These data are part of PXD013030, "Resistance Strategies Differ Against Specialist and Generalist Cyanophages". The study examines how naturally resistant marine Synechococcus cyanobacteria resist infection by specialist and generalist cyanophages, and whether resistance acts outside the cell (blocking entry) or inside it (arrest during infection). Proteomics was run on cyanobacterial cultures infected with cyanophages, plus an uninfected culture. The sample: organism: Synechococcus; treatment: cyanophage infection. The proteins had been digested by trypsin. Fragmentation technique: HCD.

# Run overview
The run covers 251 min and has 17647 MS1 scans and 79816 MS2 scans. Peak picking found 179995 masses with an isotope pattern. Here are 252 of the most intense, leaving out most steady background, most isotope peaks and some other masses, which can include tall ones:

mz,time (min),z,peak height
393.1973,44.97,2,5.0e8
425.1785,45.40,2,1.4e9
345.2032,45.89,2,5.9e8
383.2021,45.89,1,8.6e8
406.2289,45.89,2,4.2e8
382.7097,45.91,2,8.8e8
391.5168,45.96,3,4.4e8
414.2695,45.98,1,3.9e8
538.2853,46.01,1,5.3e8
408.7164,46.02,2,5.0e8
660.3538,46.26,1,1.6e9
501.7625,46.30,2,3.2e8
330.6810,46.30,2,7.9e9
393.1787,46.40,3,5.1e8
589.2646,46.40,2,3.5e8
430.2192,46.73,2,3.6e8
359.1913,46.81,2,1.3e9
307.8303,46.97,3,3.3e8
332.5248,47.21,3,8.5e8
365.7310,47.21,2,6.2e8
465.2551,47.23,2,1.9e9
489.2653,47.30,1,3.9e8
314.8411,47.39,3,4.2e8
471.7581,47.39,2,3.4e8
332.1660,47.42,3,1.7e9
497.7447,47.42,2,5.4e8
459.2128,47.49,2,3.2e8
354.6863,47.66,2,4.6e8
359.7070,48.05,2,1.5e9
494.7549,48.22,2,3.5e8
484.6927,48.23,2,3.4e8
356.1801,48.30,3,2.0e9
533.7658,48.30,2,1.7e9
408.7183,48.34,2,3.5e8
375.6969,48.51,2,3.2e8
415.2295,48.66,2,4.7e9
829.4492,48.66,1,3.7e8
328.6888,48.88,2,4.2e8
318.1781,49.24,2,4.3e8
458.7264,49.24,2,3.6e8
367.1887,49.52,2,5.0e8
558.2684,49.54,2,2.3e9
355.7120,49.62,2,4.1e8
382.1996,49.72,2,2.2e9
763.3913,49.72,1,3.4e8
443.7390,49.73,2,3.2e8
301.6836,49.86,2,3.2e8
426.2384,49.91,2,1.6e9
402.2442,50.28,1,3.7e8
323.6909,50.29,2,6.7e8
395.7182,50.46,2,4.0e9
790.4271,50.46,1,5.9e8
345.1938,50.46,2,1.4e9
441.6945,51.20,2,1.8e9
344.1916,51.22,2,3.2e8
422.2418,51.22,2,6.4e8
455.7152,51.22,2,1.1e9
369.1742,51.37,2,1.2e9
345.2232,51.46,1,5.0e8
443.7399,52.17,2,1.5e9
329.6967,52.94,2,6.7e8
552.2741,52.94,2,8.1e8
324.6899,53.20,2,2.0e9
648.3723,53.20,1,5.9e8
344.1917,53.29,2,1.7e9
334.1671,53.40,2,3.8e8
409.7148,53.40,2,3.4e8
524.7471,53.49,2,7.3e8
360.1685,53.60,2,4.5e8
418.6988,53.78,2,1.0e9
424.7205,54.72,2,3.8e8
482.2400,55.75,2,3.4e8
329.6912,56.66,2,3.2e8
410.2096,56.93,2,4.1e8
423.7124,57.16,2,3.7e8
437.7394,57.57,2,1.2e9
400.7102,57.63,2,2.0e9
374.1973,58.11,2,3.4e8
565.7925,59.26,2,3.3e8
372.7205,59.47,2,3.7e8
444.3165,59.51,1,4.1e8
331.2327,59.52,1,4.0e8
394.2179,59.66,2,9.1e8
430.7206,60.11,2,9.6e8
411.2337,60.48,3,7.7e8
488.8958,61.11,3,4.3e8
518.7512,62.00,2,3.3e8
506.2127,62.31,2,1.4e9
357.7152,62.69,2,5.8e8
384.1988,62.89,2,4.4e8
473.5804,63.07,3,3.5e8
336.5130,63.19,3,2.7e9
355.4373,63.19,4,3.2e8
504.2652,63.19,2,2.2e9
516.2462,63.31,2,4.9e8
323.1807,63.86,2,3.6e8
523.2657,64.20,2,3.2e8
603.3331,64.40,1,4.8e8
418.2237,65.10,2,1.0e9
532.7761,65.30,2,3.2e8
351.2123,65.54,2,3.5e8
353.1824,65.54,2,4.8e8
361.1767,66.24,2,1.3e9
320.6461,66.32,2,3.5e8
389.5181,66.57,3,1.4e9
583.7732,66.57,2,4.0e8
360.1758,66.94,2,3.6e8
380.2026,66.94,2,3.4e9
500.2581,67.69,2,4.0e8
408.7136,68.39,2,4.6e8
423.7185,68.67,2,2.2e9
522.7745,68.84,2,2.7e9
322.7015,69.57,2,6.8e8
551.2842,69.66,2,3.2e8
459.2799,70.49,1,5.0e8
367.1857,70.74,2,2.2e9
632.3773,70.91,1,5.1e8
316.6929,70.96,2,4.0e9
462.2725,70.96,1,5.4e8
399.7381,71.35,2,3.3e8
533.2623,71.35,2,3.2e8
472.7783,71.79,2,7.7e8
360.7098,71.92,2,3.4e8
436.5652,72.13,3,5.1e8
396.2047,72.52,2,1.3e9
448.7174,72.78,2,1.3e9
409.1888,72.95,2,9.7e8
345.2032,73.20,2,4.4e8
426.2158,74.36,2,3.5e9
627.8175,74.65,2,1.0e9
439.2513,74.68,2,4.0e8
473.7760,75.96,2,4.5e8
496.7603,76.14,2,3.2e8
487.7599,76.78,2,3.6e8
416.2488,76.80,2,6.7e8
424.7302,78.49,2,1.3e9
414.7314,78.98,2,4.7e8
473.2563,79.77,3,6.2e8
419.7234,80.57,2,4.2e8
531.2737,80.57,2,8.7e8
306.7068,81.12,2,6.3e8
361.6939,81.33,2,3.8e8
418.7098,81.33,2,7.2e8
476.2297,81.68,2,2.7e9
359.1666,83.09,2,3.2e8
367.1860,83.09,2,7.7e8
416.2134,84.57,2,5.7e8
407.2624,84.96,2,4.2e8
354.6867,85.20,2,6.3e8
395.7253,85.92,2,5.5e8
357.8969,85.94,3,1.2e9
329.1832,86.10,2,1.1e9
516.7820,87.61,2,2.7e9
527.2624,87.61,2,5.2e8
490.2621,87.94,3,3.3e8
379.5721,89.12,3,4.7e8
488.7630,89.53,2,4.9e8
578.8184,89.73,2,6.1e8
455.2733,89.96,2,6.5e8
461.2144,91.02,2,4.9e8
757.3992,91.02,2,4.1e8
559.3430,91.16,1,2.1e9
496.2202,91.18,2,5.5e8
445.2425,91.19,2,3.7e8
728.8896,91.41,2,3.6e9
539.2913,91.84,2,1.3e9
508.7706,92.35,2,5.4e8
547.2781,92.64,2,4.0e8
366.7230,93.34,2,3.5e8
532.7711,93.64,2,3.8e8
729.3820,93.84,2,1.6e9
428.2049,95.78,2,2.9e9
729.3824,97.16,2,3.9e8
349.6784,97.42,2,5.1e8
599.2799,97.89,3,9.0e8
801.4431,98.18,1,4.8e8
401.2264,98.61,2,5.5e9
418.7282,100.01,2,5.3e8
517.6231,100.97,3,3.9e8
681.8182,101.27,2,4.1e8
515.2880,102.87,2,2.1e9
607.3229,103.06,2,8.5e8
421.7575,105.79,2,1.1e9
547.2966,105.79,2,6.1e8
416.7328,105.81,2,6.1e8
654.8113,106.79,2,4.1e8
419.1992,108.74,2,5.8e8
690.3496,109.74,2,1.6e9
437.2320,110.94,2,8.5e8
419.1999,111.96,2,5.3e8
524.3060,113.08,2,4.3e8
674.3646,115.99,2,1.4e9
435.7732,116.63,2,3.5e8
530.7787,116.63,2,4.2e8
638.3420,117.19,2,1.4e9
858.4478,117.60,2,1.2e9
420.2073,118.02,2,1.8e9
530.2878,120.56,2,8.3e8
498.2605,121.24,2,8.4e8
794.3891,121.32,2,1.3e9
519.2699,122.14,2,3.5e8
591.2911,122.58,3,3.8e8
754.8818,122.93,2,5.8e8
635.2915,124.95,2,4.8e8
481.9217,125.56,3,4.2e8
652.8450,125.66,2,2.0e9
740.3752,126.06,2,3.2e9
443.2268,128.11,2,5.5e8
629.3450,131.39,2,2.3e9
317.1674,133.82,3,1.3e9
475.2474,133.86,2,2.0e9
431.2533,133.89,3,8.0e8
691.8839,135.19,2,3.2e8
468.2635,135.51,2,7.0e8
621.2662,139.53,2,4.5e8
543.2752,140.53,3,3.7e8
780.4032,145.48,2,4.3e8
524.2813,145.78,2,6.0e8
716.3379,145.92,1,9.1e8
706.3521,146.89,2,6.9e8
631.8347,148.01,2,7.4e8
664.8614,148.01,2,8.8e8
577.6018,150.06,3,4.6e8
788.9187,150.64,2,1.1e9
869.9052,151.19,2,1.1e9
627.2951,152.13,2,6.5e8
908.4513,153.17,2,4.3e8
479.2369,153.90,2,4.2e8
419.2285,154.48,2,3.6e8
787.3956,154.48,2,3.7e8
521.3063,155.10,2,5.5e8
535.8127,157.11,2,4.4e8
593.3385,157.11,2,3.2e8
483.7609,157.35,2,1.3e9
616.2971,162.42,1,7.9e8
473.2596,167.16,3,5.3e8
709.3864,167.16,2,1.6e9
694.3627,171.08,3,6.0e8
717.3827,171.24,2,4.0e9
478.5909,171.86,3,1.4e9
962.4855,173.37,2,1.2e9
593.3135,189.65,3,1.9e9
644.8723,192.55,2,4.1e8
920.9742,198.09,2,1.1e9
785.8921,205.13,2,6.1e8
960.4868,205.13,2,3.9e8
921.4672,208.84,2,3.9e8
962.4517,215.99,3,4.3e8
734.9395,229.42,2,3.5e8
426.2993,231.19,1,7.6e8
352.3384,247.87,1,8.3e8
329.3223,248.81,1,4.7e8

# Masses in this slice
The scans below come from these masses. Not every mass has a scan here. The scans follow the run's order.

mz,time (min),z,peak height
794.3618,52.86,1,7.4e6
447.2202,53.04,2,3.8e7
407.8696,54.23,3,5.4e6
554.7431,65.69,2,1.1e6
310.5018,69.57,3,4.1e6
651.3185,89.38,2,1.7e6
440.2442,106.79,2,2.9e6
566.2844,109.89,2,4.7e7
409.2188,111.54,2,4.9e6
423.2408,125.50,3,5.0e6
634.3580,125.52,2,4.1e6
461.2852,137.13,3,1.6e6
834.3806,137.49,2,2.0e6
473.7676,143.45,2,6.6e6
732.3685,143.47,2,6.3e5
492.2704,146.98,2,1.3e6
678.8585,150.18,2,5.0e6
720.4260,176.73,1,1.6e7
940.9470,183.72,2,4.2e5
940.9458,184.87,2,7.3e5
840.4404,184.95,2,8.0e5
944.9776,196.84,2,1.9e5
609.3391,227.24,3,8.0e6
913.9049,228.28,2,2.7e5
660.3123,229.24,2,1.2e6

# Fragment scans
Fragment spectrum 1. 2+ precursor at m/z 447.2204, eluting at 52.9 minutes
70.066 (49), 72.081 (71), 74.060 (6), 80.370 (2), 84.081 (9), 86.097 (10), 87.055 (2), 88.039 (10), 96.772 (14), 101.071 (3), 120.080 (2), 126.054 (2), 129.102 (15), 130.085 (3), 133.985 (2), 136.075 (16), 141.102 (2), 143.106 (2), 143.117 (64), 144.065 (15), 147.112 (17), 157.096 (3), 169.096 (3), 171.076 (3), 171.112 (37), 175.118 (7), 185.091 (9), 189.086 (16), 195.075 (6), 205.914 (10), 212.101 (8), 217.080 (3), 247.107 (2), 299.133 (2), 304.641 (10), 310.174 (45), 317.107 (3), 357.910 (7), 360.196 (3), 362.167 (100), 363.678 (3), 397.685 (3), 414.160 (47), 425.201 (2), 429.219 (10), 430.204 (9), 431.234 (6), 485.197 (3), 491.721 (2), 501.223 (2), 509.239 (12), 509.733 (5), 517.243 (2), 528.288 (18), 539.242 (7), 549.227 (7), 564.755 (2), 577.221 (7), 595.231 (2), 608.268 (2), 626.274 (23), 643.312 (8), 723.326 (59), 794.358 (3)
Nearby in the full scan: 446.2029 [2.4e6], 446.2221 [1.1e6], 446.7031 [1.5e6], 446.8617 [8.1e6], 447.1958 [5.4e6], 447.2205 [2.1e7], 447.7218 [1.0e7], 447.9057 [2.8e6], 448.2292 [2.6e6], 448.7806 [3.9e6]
Putative peptide: VAPSNDYK
Confidence: confident, 99%
Other candidates: n/a
Labelled peaks:
* 362.167 = y6^2
* 72.081 = V immonium
* 143.117 = a2
* 723.326 = y6
* 70.066 = P immonium
* 414.160 = int. PSND
* 310.174 = y2
* 171.112 = b2
* 626.274 = y5
* 147.112 = y1
* 136.075 = Y immonium
* 129.102 = y1-H2O
* 88.039 = D immonium
* 84.081 = K-NH3 immonium
* 185.091 = int. PS
* 539.242 = y4
* 577.221 = int. PSNDY
* 157.096 = int. PS-CO
* 169.096 = int. AP
* 130.085 = y1-NH3
* 397.685 = y7^2
* 794.358 = y7
* 317.107 = int. SND
* 425.201 = y3
* 299.133 = int. PSN
* 87.055 = N immonium
* 608.268 = y5-H2O
* 141.102 = int. AP-CO

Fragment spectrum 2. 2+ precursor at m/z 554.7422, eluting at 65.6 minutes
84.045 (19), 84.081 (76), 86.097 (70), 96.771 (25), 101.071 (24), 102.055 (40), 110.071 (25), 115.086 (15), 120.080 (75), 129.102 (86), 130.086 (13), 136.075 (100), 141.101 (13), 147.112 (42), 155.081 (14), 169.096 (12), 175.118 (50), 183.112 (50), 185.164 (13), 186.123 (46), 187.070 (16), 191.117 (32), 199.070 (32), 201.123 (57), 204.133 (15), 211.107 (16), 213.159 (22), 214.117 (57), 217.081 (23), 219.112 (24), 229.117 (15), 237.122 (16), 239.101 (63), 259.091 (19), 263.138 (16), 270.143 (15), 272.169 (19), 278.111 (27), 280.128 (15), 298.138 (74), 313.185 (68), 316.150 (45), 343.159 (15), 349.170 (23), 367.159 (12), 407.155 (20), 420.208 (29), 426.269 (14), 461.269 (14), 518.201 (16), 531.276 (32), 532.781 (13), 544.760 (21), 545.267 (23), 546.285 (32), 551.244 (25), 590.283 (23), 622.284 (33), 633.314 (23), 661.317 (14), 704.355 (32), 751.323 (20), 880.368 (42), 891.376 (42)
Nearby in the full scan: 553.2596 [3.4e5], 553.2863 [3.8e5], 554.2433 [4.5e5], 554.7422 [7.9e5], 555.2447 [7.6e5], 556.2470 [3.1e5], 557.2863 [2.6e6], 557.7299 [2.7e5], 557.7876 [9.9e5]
Putative peptide: EVEEAMASDK
Confidence: confident, 99%
Other candidates: n/a
Labelled peaks:
* 129.102 = y1-H2O
* 84.081 = K-NH3 immonium
* 201.123 = a2
* 880.368 = y8
* 147.112 = y1
* 102.055 = a1
* 622.284 = y6
* 420.208 = y4
* 551.244 = y5
* 349.170 = y3
* 751.323 = y7
* 84.045 = E-H2O immonium
* 211.107 = b2-H2O
* 229.117 = b2
* 130.086 = y1-NH3
* 367.159 = y7-H2O^2

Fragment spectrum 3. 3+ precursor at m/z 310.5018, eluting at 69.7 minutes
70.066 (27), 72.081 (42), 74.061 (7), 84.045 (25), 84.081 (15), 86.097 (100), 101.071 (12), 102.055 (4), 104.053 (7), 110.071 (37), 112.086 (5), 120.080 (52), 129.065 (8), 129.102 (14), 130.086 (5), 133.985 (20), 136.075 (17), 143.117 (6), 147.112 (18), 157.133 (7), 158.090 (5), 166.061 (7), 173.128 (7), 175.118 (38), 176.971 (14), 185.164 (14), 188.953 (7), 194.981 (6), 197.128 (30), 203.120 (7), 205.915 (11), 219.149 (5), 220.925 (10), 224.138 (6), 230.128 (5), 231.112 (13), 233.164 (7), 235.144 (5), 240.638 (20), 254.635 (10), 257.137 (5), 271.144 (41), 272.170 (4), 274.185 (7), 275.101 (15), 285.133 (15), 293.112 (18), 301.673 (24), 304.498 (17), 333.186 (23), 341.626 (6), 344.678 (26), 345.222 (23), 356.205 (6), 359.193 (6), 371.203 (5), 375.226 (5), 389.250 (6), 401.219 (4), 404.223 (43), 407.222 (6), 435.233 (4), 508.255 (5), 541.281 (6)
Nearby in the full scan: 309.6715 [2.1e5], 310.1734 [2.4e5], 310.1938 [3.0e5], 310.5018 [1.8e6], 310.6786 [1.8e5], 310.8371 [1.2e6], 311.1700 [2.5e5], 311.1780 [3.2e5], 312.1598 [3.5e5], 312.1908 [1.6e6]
Putative peptide: QLFHAGTR
Confidence: confident, 99%
Other candidates: n/a
Labelled peaks:
* 86.097 = L/I immonium
* 120.080 = F immonium
* 404.223 = y4
* 271.144 = y5^2
* 175.118 = y1
* 110.071 = H immonium
* 344.678 = y6^2
* 84.045 = Q-NH3 immonium
* 333.186 = y3
* 304.498 = precursor-H2O^3
* 285.133 = int. FH
* 101.071 = a1
* 254.635 = b4-H2O^2
* 129.065 = int. AG
* 74.061 = T immonium
* 224.138 = b2-H2O
* 541.281 = y5
* 257.137 = int. FH-CO
* 158.090 = y1-NH3
* 112.086 = R-NH3 immonium
* 371.203 = b3-H2O
* 401.219 = y7^2

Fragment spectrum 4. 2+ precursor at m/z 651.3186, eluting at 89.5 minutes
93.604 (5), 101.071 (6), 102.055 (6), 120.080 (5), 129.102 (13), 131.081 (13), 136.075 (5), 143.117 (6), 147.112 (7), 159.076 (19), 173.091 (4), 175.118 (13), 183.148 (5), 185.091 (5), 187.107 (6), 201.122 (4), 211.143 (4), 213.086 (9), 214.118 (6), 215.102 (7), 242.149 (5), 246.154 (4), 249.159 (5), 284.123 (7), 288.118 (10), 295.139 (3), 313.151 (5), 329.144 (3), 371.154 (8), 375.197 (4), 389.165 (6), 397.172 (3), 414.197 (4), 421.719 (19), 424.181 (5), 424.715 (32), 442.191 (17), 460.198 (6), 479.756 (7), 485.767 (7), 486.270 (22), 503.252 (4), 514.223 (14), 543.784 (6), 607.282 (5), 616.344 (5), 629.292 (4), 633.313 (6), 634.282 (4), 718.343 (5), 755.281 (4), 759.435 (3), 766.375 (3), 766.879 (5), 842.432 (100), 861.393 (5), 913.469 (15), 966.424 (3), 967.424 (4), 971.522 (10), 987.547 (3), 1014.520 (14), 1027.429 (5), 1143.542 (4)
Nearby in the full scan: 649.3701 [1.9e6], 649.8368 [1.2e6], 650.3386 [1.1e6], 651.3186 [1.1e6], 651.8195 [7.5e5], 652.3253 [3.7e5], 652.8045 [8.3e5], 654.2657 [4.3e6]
Putative peptide: SAETAPELQEAR
Confidence: confident, 99%
Other candidates: n/a
Labelled peaks:
* 842.432 = y7
* 159.076 = b2
* 421.719 = y7^2
* 442.191 = b5-H2O
* 913.469 = y8
* 1014.520 = y9
* 131.081 = a2
* 175.118 = y1
* 288.118 = b3
* 371.154 = b4-H2O
* 101.071 = Q immonium
* 460.198 = b5
* 102.055 = E immonium
* 389.165 = b4
* 616.344 = y5
* 242.149 = int. LQ
* 173.091 = int. TA
* 503.252 = y4
* 246.154 = y2
* 375.197 = y3
* 329.144 = int. QEA

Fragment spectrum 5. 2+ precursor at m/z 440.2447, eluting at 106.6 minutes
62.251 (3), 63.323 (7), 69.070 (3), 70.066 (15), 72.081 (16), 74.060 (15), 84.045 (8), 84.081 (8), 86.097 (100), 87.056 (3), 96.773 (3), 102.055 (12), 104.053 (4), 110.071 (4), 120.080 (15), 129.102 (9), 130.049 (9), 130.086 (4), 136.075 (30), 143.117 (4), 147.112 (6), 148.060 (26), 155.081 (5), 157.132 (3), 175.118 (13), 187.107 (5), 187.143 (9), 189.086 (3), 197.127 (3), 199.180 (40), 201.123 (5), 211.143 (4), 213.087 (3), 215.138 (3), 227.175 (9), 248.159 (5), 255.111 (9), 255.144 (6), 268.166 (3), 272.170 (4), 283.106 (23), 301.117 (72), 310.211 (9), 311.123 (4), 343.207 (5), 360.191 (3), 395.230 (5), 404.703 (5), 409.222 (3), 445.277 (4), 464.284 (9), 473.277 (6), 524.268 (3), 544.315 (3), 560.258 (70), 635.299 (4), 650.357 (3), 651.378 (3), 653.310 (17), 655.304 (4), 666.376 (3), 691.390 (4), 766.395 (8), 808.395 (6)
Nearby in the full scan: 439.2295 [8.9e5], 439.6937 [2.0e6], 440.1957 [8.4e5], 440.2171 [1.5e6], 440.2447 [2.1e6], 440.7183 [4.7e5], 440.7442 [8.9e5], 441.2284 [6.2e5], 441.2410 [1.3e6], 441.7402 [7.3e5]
Putative peptide: IIEEFTK
Confidence: fairly confident, 95%
Other candidates: n/a
Labelled peaks:
* 86.097 = L/I immonium
* 199.180 = a2
* 653.310 = y5
* 74.060 = T immonium
* 120.080 = F immonium
* 102.055 = E immonium
* 227.175 = b2
* 129.102 = y1-H2O
* 84.081 = K-NH3 immonium
* 84.045 = E-H2O immonium
* 766.395 = y6
* 147.112 = y1
* 248.159 = y2
* 395.230 = y3
* 635.299 = y5-H2O
* 130.086 = y1-NH3
* 524.268 = y4

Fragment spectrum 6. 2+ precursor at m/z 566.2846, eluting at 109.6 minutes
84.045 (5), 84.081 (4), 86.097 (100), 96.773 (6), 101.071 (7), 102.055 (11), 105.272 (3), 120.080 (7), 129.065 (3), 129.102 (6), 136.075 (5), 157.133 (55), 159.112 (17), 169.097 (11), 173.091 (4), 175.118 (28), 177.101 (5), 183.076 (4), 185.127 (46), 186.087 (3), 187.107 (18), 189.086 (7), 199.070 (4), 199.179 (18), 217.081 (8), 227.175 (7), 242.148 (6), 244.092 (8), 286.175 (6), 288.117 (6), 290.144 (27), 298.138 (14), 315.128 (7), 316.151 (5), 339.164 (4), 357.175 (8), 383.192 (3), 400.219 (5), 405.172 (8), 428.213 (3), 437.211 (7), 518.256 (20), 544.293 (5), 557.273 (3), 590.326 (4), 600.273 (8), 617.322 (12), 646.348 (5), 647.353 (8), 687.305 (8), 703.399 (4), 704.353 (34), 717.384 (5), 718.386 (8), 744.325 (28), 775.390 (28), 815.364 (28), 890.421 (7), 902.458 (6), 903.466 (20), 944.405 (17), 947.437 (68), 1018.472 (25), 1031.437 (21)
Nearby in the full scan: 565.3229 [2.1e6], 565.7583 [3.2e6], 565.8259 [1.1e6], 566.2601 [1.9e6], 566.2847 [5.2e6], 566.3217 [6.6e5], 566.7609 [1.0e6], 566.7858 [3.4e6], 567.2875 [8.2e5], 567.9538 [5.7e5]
Putative peptide: not identified

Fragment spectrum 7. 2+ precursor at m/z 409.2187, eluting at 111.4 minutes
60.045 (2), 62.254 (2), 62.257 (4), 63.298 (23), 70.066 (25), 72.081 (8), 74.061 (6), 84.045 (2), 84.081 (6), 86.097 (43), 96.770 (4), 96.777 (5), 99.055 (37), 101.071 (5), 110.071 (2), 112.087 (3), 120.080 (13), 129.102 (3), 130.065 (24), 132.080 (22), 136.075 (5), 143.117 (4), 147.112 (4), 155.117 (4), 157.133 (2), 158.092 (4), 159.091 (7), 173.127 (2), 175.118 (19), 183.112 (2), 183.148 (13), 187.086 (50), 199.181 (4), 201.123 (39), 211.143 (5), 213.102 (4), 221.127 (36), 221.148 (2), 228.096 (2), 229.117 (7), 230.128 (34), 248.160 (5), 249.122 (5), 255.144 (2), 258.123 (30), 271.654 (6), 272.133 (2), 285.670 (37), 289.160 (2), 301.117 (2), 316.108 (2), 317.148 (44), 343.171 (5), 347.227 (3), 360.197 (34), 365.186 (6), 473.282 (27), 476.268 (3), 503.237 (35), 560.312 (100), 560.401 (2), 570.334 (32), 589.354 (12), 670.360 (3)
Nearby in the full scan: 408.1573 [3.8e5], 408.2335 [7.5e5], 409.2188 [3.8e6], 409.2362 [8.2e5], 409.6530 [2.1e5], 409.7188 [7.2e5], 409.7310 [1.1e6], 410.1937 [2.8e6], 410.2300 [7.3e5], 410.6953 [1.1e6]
Putative peptide: AWSLANR
Confidence: confident, 98%
Other candidates: n/a
Labelled peaks:
* 560.312 = y5
* 86.097 = L/I immonium
* 360.197 = y3
* 230.128 = a2
* 258.123 = b2
* 473.282 = y4
* 175.118 = y1
* 159.091 = W immonium
* 365.186 = y6-NH3^2
* 271.654 = y5-H2O^2
* 343.171 = y3-NH3
* 158.092 = y1-NH3
* 112.087 = R-NH3 immonium
* 60.045 = S immonium
* 289.160 = y2
* 272.133 = y2-NH3

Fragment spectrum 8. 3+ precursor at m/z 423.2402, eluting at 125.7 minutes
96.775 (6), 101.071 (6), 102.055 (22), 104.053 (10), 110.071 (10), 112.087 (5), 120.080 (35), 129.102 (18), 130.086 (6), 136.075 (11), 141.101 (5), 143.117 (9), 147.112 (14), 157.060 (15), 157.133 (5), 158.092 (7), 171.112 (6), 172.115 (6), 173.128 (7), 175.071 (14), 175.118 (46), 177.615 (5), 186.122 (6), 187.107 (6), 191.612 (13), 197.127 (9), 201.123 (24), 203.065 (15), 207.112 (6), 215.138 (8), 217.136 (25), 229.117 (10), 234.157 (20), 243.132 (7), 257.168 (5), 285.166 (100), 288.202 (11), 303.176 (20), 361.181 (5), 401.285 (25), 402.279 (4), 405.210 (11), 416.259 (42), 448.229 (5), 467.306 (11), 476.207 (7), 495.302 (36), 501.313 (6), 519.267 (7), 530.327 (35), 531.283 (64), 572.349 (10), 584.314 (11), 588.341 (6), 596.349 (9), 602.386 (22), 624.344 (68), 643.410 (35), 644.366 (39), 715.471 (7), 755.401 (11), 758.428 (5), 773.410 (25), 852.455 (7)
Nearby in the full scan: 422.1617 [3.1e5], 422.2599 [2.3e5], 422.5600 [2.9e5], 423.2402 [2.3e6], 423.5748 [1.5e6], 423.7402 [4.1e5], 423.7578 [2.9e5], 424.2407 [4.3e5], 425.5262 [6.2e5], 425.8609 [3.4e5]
Putative peptide: RQPLELDLQR
Confidence: confident, 99%
Other candidates: n/a
Labelled peaks:
* 285.166 = b2
* 624.344 = b5
* 531.283 = y4
* 175.118 = y1
* 416.259 = y3
* 644.366 = y5
* 495.302 = b4
* 773.410 = y6
* 201.123 = int. LD-CO
* 102.055 = E immonium
* 303.176 = y2
* 191.612 = b3^2
* 467.306 = a4
* 755.401 = y6-H2O
* 229.117 = int. LD
* 596.349 = a5
* 215.138 = int. LE-CO
* 243.132 = int. LE
* 852.455 = b7
* 158.092 = y1-NH3
* 101.071 = Q immonium
* 112.087 = R-NH3 immonium
* 257.168 = a2

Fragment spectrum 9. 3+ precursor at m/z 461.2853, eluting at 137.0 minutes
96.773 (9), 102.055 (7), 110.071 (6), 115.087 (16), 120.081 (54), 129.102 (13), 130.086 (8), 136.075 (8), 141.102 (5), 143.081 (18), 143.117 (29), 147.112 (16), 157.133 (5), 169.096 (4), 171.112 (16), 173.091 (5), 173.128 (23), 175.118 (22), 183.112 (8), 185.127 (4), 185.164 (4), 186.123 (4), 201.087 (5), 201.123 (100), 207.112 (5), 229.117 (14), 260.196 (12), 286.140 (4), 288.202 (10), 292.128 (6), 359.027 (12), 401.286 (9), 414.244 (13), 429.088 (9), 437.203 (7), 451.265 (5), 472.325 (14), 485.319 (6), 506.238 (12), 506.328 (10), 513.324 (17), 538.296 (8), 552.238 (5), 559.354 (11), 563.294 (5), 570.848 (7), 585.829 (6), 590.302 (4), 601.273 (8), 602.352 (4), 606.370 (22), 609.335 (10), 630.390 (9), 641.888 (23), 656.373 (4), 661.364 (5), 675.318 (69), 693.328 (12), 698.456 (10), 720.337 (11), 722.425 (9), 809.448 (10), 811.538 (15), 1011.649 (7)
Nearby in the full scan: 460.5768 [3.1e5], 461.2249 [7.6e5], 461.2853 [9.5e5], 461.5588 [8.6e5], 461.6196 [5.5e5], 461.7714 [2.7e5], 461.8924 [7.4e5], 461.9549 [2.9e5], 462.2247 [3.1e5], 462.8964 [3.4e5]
Putative peptide: VAAESILK[+57.0215]GPVIK
Confidence: leaning, 70%
Other candidates: other - doubtful, 30%
Labelled peaks:
* 143.117 = a2
* 641.888 = y12^2
* 606.370 = y11^2
* 171.112 = b2
* 147.112 = y1
* 811.538 = y7
* 129.102 = y1-H2O
* 260.196 = y2
* 506.328 = y9^2
* 698.456 = y6
* 130.086 = y1-NH3
* 1011.649 = y9
* 570.848 = y10^2
* 102.055 = E immonium

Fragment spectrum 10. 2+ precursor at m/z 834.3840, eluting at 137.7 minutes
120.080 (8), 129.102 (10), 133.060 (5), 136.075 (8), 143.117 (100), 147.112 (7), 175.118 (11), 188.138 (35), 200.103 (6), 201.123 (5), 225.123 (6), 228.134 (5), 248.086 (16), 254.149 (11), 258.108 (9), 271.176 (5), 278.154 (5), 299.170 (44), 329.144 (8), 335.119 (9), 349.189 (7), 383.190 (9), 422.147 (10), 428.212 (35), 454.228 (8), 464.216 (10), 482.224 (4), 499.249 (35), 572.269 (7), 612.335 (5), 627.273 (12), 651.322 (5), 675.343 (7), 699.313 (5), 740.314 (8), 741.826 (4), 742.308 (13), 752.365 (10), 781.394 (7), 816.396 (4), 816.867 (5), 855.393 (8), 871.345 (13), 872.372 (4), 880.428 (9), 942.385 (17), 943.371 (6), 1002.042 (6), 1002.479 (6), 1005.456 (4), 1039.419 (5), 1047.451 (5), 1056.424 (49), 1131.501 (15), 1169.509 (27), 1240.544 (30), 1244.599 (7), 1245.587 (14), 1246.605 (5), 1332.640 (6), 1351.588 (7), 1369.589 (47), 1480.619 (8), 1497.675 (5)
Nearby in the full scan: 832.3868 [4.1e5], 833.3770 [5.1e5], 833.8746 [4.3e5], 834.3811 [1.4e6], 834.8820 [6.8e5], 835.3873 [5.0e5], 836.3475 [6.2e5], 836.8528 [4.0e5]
Putative peptide: unknown

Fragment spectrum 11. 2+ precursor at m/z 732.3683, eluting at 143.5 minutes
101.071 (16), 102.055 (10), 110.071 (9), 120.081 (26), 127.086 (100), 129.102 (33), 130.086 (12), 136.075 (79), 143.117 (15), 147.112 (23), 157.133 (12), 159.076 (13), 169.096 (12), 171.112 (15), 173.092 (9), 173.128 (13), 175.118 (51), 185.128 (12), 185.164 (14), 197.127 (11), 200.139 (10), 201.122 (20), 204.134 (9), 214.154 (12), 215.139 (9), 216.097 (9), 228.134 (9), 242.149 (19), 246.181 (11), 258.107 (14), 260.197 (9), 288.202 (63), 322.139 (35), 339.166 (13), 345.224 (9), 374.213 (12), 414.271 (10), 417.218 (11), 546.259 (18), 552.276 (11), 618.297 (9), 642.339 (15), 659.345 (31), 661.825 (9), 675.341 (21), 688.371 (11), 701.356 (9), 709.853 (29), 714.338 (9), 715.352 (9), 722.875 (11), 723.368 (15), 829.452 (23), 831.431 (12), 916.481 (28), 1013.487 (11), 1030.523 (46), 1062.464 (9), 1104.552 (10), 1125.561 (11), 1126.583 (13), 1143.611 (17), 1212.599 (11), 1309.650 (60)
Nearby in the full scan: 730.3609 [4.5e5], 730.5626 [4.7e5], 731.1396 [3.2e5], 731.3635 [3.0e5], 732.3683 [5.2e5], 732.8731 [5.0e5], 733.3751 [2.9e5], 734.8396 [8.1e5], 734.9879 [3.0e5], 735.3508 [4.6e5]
Putative peptide: [+57.0215]-PPSPLSSGAFYQR
Confidence: tentative, 40%
Other candidates: other - tentative, 60%
Labelled peaks:
* 127.086 = a1
* 136.075 = Y immonium
* 1309.650 = y12
* 175.118 = y1
* 120.081 = F immonium
* 101.071 = Q immonium
* 723.368 = b7
* 339.166 = b3
* 1125.561 = y10
* 1212.599 = y11
* 216.097 = int. SGA

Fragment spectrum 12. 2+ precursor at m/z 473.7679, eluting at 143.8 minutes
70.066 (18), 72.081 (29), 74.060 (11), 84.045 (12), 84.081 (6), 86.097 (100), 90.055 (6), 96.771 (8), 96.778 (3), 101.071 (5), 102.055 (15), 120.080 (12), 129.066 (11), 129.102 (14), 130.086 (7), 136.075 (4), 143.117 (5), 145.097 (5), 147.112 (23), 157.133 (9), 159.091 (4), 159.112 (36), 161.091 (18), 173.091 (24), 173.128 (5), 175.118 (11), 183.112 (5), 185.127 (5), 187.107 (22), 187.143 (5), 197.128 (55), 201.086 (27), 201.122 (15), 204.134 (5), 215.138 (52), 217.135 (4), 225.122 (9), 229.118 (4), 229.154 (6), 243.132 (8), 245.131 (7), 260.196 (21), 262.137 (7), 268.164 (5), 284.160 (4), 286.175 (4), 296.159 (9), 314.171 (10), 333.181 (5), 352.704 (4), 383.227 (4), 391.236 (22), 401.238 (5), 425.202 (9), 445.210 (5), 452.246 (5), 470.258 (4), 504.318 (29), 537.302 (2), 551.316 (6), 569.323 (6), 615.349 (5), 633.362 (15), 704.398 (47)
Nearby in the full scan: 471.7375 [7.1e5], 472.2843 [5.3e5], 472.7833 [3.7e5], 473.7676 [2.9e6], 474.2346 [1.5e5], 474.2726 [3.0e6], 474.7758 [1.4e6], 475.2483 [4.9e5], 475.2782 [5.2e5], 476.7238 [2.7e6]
Putative peptide: EIAEIMLK
Confidence: confident, 99%
Other candidates: n/a
Labelled peaks:
* 86.097 = L/I immonium
* 215.138 = a2
* 704.398 = y6
* 504.318 = y4
* 201.086 = int. AE
* 173.091 = int. AE-CO
* 147.112 = y1
* 391.236 = y3
* 260.196 = y2
* 102.055 = a1
* 633.362 = y5
* 129.102 = y1-H2O
* 84.045 = E-H2O immonium
* 314.171 = b3
* 296.159 = b3-H2O
* 425.202 = b4-H2O
* 225.122 = b2-H2O
* 157.133 = int. IA-CO
* 243.132 = b2
* 130.086 = y1-NH3
* 245.131 = int. IM
* 84.081 = K-NH3 immonium
* 615.349 = y5-H2O
* 185.127 = int. IA
* 445.210 = int. AEIM
* 286.175 = a3
* 217.135 = int. IM-CO
* 352.704 = y6^2

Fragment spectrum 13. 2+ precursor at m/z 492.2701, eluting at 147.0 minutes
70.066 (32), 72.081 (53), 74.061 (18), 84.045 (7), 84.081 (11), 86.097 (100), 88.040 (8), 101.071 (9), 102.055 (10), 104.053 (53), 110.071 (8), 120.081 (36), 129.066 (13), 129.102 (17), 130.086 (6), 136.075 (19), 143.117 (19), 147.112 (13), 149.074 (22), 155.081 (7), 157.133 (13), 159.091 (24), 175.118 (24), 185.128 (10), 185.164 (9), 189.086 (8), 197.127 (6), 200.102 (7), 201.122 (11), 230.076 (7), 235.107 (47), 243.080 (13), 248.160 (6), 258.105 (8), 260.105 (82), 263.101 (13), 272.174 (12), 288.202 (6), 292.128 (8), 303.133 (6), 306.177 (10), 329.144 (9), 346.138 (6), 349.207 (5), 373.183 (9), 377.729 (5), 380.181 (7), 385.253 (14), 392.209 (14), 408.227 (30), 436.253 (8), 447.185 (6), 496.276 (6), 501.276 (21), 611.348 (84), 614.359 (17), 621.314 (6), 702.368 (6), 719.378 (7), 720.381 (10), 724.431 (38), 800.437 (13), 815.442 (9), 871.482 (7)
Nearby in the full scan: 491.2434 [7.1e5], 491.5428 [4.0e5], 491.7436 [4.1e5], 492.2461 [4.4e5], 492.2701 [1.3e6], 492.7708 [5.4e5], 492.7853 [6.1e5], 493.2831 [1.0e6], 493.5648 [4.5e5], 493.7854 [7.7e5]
Putative peptide: MQLPEPLR
Confidence: confident, 99%
Other candidates: n/a
Labelled peaks:
* 86.097 = L/I immonium
* 611.348 = y5
* 260.105 = b2
* 104.053 = M immonium
* 724.431 = y6
* 70.066 = P immonium
* 175.118 = y1
* 385.253 = y3
* 243.080 = b2-NH3
* 306.177 = y5^2
* 102.055 = E immonium
* 101.071 = Q immonium
* 84.045 = E-H2O immonium
* 288.202 = y2

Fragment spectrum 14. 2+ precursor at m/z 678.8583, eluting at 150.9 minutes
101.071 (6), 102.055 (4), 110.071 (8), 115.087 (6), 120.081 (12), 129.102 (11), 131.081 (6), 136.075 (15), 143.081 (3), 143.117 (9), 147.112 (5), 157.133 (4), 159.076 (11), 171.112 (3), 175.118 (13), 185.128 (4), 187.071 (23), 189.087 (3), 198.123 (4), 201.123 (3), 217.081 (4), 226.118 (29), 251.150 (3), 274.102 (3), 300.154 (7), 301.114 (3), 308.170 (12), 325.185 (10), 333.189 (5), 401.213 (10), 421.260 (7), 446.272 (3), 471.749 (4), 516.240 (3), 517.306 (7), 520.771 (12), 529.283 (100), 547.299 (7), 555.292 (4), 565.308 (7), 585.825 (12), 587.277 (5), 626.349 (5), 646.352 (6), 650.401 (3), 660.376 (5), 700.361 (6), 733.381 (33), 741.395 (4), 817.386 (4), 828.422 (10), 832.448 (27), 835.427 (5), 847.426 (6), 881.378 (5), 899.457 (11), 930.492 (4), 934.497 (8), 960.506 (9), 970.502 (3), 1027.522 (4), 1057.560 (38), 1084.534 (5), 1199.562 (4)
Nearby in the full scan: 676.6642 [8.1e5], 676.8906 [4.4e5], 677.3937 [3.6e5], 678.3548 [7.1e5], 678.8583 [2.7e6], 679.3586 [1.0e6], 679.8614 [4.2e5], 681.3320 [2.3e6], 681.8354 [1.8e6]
Putative peptide: GELPQVSEALASR
Confidence: confident, 99%
Other candidates: n/a
Labelled peaks:
* 529.283 = y10^2
* 1057.560 = y10
* 733.381 = y7
* 226.118 = int. PQ
* 832.448 = y8
* 187.071 = b2
* 175.118 = y1
* 520.771 = y10-NH3^2
* 585.825 = y11^2
* 159.076 = a2
* 325.185 = int. PQV
* 960.506 = y9
* 517.306 = y5
* 300.154 = b3
* 101.071 = Q immonium
* 646.352 = y6
* 333.189 = y3
* 185.128 = int. AL
* 102.055 = E immonium
* 157.133 = int. AL-CO
* 198.123 = int. PQ-CO
* 217.081 = int. SE
* 471.749 = y9-H2O^2
* 189.087 = int. SE-CO
* 446.272 = y4

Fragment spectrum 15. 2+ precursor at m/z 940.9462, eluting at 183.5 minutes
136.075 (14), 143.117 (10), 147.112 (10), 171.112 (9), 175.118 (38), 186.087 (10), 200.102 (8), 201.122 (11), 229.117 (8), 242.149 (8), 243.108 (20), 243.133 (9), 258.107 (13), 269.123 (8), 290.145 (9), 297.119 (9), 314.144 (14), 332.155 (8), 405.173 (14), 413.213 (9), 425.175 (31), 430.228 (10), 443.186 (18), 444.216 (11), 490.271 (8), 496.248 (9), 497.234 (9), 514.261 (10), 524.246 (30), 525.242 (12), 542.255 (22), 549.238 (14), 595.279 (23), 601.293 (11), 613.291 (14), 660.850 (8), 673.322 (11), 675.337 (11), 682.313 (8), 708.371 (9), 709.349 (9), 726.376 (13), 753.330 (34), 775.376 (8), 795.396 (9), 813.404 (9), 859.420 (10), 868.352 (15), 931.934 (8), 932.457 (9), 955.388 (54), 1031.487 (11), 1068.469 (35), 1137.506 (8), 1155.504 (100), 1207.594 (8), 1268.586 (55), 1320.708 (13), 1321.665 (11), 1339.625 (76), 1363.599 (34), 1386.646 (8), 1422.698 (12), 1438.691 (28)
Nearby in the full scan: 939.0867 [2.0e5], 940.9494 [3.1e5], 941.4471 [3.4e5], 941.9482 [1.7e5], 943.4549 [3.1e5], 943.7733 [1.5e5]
Putative peptide: EAGGQVALSLSDGFC[+57.0215]VDR
Confidence: confident, 99%
Other candidates: n/a
Labelled peaks:
* 1155.504 = y10
* 1339.625 = y12
* 1268.586 = y11
* 955.388 = y8
* 175.118 = y1
* 1068.469 = y9
* 753.330 = y6
* 425.175 = b5-H2O
* 524.246 = b6-H2O
* 1438.691 = y13
* 595.279 = b7-H2O
* 542.255 = b6
* 243.108 = int. GGQ
* 443.186 = b5
* 868.352 = y7
* 613.291 = b7
* 314.144 = int. AGGQ
* 549.238 = y4
* 258.107 = b3
* 726.376 = b8
* 201.122 = int. LS
* 143.117 = int. VA-CO
* 514.261 = a6
* 186.087 = int. GQ
* 290.145 = y2
* 297.119 = b4-H2O
* 813.404 = b9
* 171.112 = int. VA
* 709.349 = b8-NH3
* 795.396 = b9-H2O
* 931.934 = precursor-H2O^2

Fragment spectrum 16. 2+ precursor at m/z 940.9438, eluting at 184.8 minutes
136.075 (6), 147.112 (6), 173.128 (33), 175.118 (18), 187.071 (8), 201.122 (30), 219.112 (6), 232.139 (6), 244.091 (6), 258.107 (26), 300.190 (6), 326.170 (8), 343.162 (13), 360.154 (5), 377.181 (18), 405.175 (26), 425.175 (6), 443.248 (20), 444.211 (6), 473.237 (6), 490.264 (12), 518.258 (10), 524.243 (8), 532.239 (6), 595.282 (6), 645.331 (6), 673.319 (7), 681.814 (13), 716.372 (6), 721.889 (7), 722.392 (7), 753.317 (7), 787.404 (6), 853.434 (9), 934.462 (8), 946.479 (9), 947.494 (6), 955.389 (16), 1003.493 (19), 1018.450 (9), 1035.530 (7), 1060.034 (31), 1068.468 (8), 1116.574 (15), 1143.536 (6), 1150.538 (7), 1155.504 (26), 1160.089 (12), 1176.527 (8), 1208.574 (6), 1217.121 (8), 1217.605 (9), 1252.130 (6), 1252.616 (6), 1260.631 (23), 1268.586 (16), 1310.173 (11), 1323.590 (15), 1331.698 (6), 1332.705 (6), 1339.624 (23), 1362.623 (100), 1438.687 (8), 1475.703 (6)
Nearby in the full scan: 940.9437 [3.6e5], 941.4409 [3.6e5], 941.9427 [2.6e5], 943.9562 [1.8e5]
The same precursor as scan 15. Shared peaks include that scan's b3, y1, y8, y9, y10, y11, y12 and y13.
Putative peptide: EAGGQVALSLSDGFC[+57.0215]VDR
Confidence: fairly confident, 90%
Other candidates: n/a
Labelled peaks:
* 258.107 = b3
* 1155.504 = y10
* 1339.624 = y12
* 175.118 = y1
* 955.389 = y8
* 1268.586 = y11
* 1438.687 = y13
* 1068.468 = y9
* 524.243 = b6-H2O
* 595.282 = b7-H2O
* 425.175 = b5-H2O
Likely interfering peptide: GEAFIPDDTFAAINNER (2+, m/z 940.44): b2 187.071, b4 405.175, b5 518.258, y5 645.331, y7 787.404, y10 1150.538, y12 1362.623, y13 1475.703

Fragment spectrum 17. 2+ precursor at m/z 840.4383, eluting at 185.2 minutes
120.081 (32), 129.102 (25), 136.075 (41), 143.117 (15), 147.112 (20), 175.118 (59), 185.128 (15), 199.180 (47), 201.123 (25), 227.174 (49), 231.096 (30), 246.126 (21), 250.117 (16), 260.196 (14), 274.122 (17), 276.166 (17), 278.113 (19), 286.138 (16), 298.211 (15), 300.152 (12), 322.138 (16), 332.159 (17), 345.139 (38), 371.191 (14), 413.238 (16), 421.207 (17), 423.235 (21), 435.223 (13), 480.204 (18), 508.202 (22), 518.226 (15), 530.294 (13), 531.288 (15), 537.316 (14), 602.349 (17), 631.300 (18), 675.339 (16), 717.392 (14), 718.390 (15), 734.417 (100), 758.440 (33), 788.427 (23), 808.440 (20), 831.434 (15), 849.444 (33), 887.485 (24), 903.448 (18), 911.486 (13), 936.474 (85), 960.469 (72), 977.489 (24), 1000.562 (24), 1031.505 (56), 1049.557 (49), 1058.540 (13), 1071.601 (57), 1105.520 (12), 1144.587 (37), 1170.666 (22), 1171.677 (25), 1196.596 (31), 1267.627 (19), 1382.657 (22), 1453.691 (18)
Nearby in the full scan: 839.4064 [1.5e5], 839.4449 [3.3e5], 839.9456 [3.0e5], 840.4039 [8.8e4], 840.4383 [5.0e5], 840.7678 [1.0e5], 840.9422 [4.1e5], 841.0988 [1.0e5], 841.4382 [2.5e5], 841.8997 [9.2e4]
Putative peptide: LLADAM[+15.9949]LSDPTLFTR
Confidence: confident, 99%
Other candidates: n/a
Labelled peaks:
* 734.417 = y6
* 936.474 = y8
* 175.118 = y1
* 1049.557 = y9
* 227.174 = b2
* 199.180 = a2
* 849.444 = y7
* 120.081 = F immonium
* 1196.596 = y10
* 1382.657 = y12
* 423.235 = y3
* 808.440 = precursor-CH4SO^2
* 1267.627 = y11
* 1453.691 = y13
* 276.166 = y2
* 413.238 = b4
* 298.211 = b3
* 717.392 = y6-NH3
* 371.191 = int. LADA
* 300.152 = int. LAD
Likely interfering peptide: TENYVALEGVNLDIK (2+, m/z 839.44): y1 147.112, b2 231.096, y2 260.196, b3 345.139, b4 508.202, y5 602.349, y7 758.440, y8 887.485, y9 1000.562, y10 1071.601, y11 1170.666

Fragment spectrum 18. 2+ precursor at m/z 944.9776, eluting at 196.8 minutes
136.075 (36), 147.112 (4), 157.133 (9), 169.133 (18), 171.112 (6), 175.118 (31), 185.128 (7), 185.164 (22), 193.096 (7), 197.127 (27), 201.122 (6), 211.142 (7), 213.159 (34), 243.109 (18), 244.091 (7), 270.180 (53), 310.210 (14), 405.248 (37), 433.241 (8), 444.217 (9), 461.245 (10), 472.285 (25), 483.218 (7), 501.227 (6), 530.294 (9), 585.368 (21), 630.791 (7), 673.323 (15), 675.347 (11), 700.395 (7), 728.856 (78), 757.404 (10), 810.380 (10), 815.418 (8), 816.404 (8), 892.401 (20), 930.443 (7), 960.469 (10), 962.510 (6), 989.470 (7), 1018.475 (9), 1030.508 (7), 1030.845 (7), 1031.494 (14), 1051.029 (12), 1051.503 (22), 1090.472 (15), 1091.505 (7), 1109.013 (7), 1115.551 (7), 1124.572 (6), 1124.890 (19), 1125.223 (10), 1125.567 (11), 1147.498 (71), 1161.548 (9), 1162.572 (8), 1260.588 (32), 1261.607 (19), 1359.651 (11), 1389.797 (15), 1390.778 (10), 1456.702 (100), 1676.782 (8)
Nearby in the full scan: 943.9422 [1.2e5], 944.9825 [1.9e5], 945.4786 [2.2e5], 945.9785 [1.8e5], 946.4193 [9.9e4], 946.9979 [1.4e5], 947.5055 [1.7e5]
Putative peptide: VLGYPVIGC[+57.0215]DDDLPSLR
Confidence: confident, 99%
Other candidates: n/a
Labelled peaks:
* 1456.702 = y13
* 728.856 = y13^2
* 1147.498 = y10
* 270.180 = b3
* 405.248 = a4
* 136.075 = Y immonium
* 213.159 = b2
* 1260.588 = y11
* 175.118 = y1
* 197.127 = int. PV
* 472.285 = y4
* 185.164 = a2
* 585.368 = y5
* 169.133 = int. PV-CO
* 1090.472 = y9
* 310.210 = int. PVI
* 1359.651 = y12
* 810.380 = y14^2
* 530.294 = b5
* 433.241 = b4
* 1676.782 = y15
* 815.418 = y7
* 930.443 = y8
* 630.791 = y11^2
* 700.395 = y6
* 211.142 = int. LP
* 201.122 = int. SL
* 171.112 = int. LG

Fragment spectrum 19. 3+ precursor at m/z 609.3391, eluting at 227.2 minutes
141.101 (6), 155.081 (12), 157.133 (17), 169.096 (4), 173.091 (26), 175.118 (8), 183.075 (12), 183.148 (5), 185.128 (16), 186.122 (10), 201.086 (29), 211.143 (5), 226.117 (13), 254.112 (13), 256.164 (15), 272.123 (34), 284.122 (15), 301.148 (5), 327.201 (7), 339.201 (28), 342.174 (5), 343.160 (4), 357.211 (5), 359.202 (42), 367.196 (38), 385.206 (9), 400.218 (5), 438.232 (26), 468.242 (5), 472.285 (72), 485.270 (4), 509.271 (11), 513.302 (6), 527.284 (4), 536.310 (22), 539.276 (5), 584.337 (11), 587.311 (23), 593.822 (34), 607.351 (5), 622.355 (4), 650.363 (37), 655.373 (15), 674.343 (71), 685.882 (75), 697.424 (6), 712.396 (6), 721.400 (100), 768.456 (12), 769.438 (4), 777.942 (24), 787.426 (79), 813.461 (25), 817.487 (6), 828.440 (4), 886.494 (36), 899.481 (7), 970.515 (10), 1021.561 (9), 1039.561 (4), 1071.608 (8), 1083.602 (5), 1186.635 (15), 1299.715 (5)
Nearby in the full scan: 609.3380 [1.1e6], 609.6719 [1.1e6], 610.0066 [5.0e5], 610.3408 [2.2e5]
Putative peptide: EAALAAIDK[+57.0215]VLSDLPSR
Confidence: fairly confident, 90%
Other candidates: n/a
Labelled peaks:
* 721.400 = y13^2
* 787.426 = y7
* 685.882 = y12^2
* 472.285 = y4
* 674.343 = y6
* 359.202 = y3
* 367.196 = b4-H2O
* 650.363 = y11^2
* 886.494 = y8
* 593.822 = y10^2
* 272.123 = b3
* 201.086 = b2
* 438.232 = b5-H2O
* 173.091 = a2
* 813.461 = y15^2
* 777.942 = y14^2
* 587.311 = y5
* 536.310 = y9^2
* 157.133 = int. AL-CO
* 185.128 = int. AL
* 1186.635 = y10
* 256.164 = int. AAL
* 254.112 = b3-H2O
* 183.075 = b2-H2O
* 509.271 = b6-H2O
* 1021.561 = b10-H2O
* 385.206 = b4
* 175.118 = y1
* 1071.608 = y9
* 327.201 = int. AALA
* 712.396 = y13-H2O^2
* 513.302 = int. IDK[+57.0215]V
* 301.148 = int. DK[+57.0215]
* 211.143 = int. LP
* 1299.715 = y11
* 400.218 = int. DK[+57.0215]V
* 357.211 = a4
* 342.174 = y3-NH3
* 183.148 = int. LP-CO
* 485.270 = int. AIDK[+57.0215]
* 622.355 = b7-H2O
* 527.284 = b6

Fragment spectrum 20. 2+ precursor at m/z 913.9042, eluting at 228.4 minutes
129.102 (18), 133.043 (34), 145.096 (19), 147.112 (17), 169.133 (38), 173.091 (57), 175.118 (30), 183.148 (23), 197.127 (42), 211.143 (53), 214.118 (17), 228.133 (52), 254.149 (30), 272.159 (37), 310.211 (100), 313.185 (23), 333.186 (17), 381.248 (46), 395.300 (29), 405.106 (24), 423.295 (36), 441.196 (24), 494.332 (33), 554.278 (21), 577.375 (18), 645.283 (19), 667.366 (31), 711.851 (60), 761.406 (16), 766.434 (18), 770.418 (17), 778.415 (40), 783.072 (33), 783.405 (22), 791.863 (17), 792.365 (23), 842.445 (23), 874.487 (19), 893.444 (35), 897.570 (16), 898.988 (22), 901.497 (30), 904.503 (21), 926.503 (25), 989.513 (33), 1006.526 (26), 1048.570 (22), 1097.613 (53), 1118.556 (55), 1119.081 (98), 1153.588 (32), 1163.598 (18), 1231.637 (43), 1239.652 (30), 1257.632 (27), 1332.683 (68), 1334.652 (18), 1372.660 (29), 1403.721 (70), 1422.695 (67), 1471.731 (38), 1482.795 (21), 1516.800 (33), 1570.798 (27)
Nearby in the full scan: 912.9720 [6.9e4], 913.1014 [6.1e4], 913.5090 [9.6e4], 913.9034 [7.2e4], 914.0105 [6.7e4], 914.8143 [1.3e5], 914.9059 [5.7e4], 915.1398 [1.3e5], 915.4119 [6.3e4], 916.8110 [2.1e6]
Putative peptide: DEC[+57.0215]PGDFLDGFLQGTR
Confidence: confident, 99%
Other candidates: n/a
Labelled peaks:
* 1422.695 = y13
* 711.851 = y13^2
* 778.415 = y7
* 893.444 = y8
* 133.043 = C(cam) immonium
* 1153.588 = y10
* 175.118 = y1
* 1006.526 = y9
* 405.106 = b3
* 792.365 = y14^2 13C
* 333.186 = y3
* 791.863 = y14^2

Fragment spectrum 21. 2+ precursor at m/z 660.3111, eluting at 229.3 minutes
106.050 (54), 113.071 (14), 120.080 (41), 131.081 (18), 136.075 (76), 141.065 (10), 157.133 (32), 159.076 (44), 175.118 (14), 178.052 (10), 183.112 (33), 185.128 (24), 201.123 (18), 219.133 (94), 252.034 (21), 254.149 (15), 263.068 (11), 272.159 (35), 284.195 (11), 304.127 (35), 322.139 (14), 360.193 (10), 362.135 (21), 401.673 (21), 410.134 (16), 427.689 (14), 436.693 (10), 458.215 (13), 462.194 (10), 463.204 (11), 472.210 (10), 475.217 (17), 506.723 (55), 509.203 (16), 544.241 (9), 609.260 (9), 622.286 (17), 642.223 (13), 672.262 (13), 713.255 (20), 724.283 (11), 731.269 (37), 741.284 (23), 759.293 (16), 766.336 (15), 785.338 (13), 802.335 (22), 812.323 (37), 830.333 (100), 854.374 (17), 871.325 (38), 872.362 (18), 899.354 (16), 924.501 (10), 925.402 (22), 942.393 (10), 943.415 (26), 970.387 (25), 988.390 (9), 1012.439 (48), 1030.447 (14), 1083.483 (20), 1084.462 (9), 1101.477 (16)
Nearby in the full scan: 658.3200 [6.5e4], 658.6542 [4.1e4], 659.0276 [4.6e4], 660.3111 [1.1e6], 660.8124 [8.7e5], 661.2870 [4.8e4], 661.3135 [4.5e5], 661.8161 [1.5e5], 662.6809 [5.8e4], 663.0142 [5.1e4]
Putative peptide: ASYFDM[+15.9949]VISAIS
Confidence: confident, 99%
Other candidates: n/a
Labelled peaks:
* 830.333 = b7
* 219.133 = y2
* 136.075 = Y immonium
* 106.050 = y1
* 1012.439 = b9-H2O
* 159.076 = b2
* 120.080 = F immonium
* 731.269 = b6
* 812.323 = b7-H2O
* 304.127 = b3-H2O
* 272.159 = y3-H2O
* 157.133 = int. AI-CO
* 943.415 = b8
* 185.128 = int. AI
* 925.402 = b8-H2O
* 802.335 = a7
* 362.135 = int. DM[+15.9949]V
* 1083.483 = b10-H2O
* 713.255 = b6-H2O
* 201.123 = y2-H2O
* 131.081 = a2
* 475.217 = int. DM[+15.9949]VI
* 410.134 = int. FDM[+15.9949]
* 509.203 = int. FDM[+15.9949]V
* 1101.477 = b10
* 766.336 = b7-CH4SO
* 322.139 = b3
* 1030.447 = b9
* 263.068 = int. DM[+15.9949]
* 360.193 = int. M[+15.9949]VI
* 141.065 = b2-H2O

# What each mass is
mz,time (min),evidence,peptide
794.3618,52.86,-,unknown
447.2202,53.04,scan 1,VAPSNDYK
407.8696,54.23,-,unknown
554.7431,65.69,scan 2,EVEEAMASDK
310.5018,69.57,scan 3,QLFHAGTR
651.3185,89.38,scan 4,SAETAPELQEAR
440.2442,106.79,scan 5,IIEEFTK
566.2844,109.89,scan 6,unknown
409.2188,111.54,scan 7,AWSLANR
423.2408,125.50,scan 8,RQPLELDLQR
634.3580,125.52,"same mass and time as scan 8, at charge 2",RQPLELDLQR
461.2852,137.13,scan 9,VAAESILK[+57.0215]GPVIK (uncertain)
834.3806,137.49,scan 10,unknown
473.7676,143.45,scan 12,EIAEIMLK
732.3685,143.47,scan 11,[+57.0215]-PPSPLSSGAFYQR (only a guess)
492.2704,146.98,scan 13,MQLPEPLR
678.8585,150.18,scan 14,GELPQVSEALASR
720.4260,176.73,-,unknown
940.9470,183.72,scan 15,EAGGQVALSLSDGFC[+57.0215]VDR
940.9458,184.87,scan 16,EAGGQVALSLSDGFC[+57.0215]VDR
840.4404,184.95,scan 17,LLADAM[+15.9949]LSDPTLFTR
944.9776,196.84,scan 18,VLGYPVIGC[+57.0215]DDDLPSLR
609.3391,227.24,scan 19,EAALAAIDK[+57.0215]VLSDLPSR
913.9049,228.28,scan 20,DEC[+57.0215]PGDFLDGFLQGTR
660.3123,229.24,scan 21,ASYFDM[+15.9949]VISAIS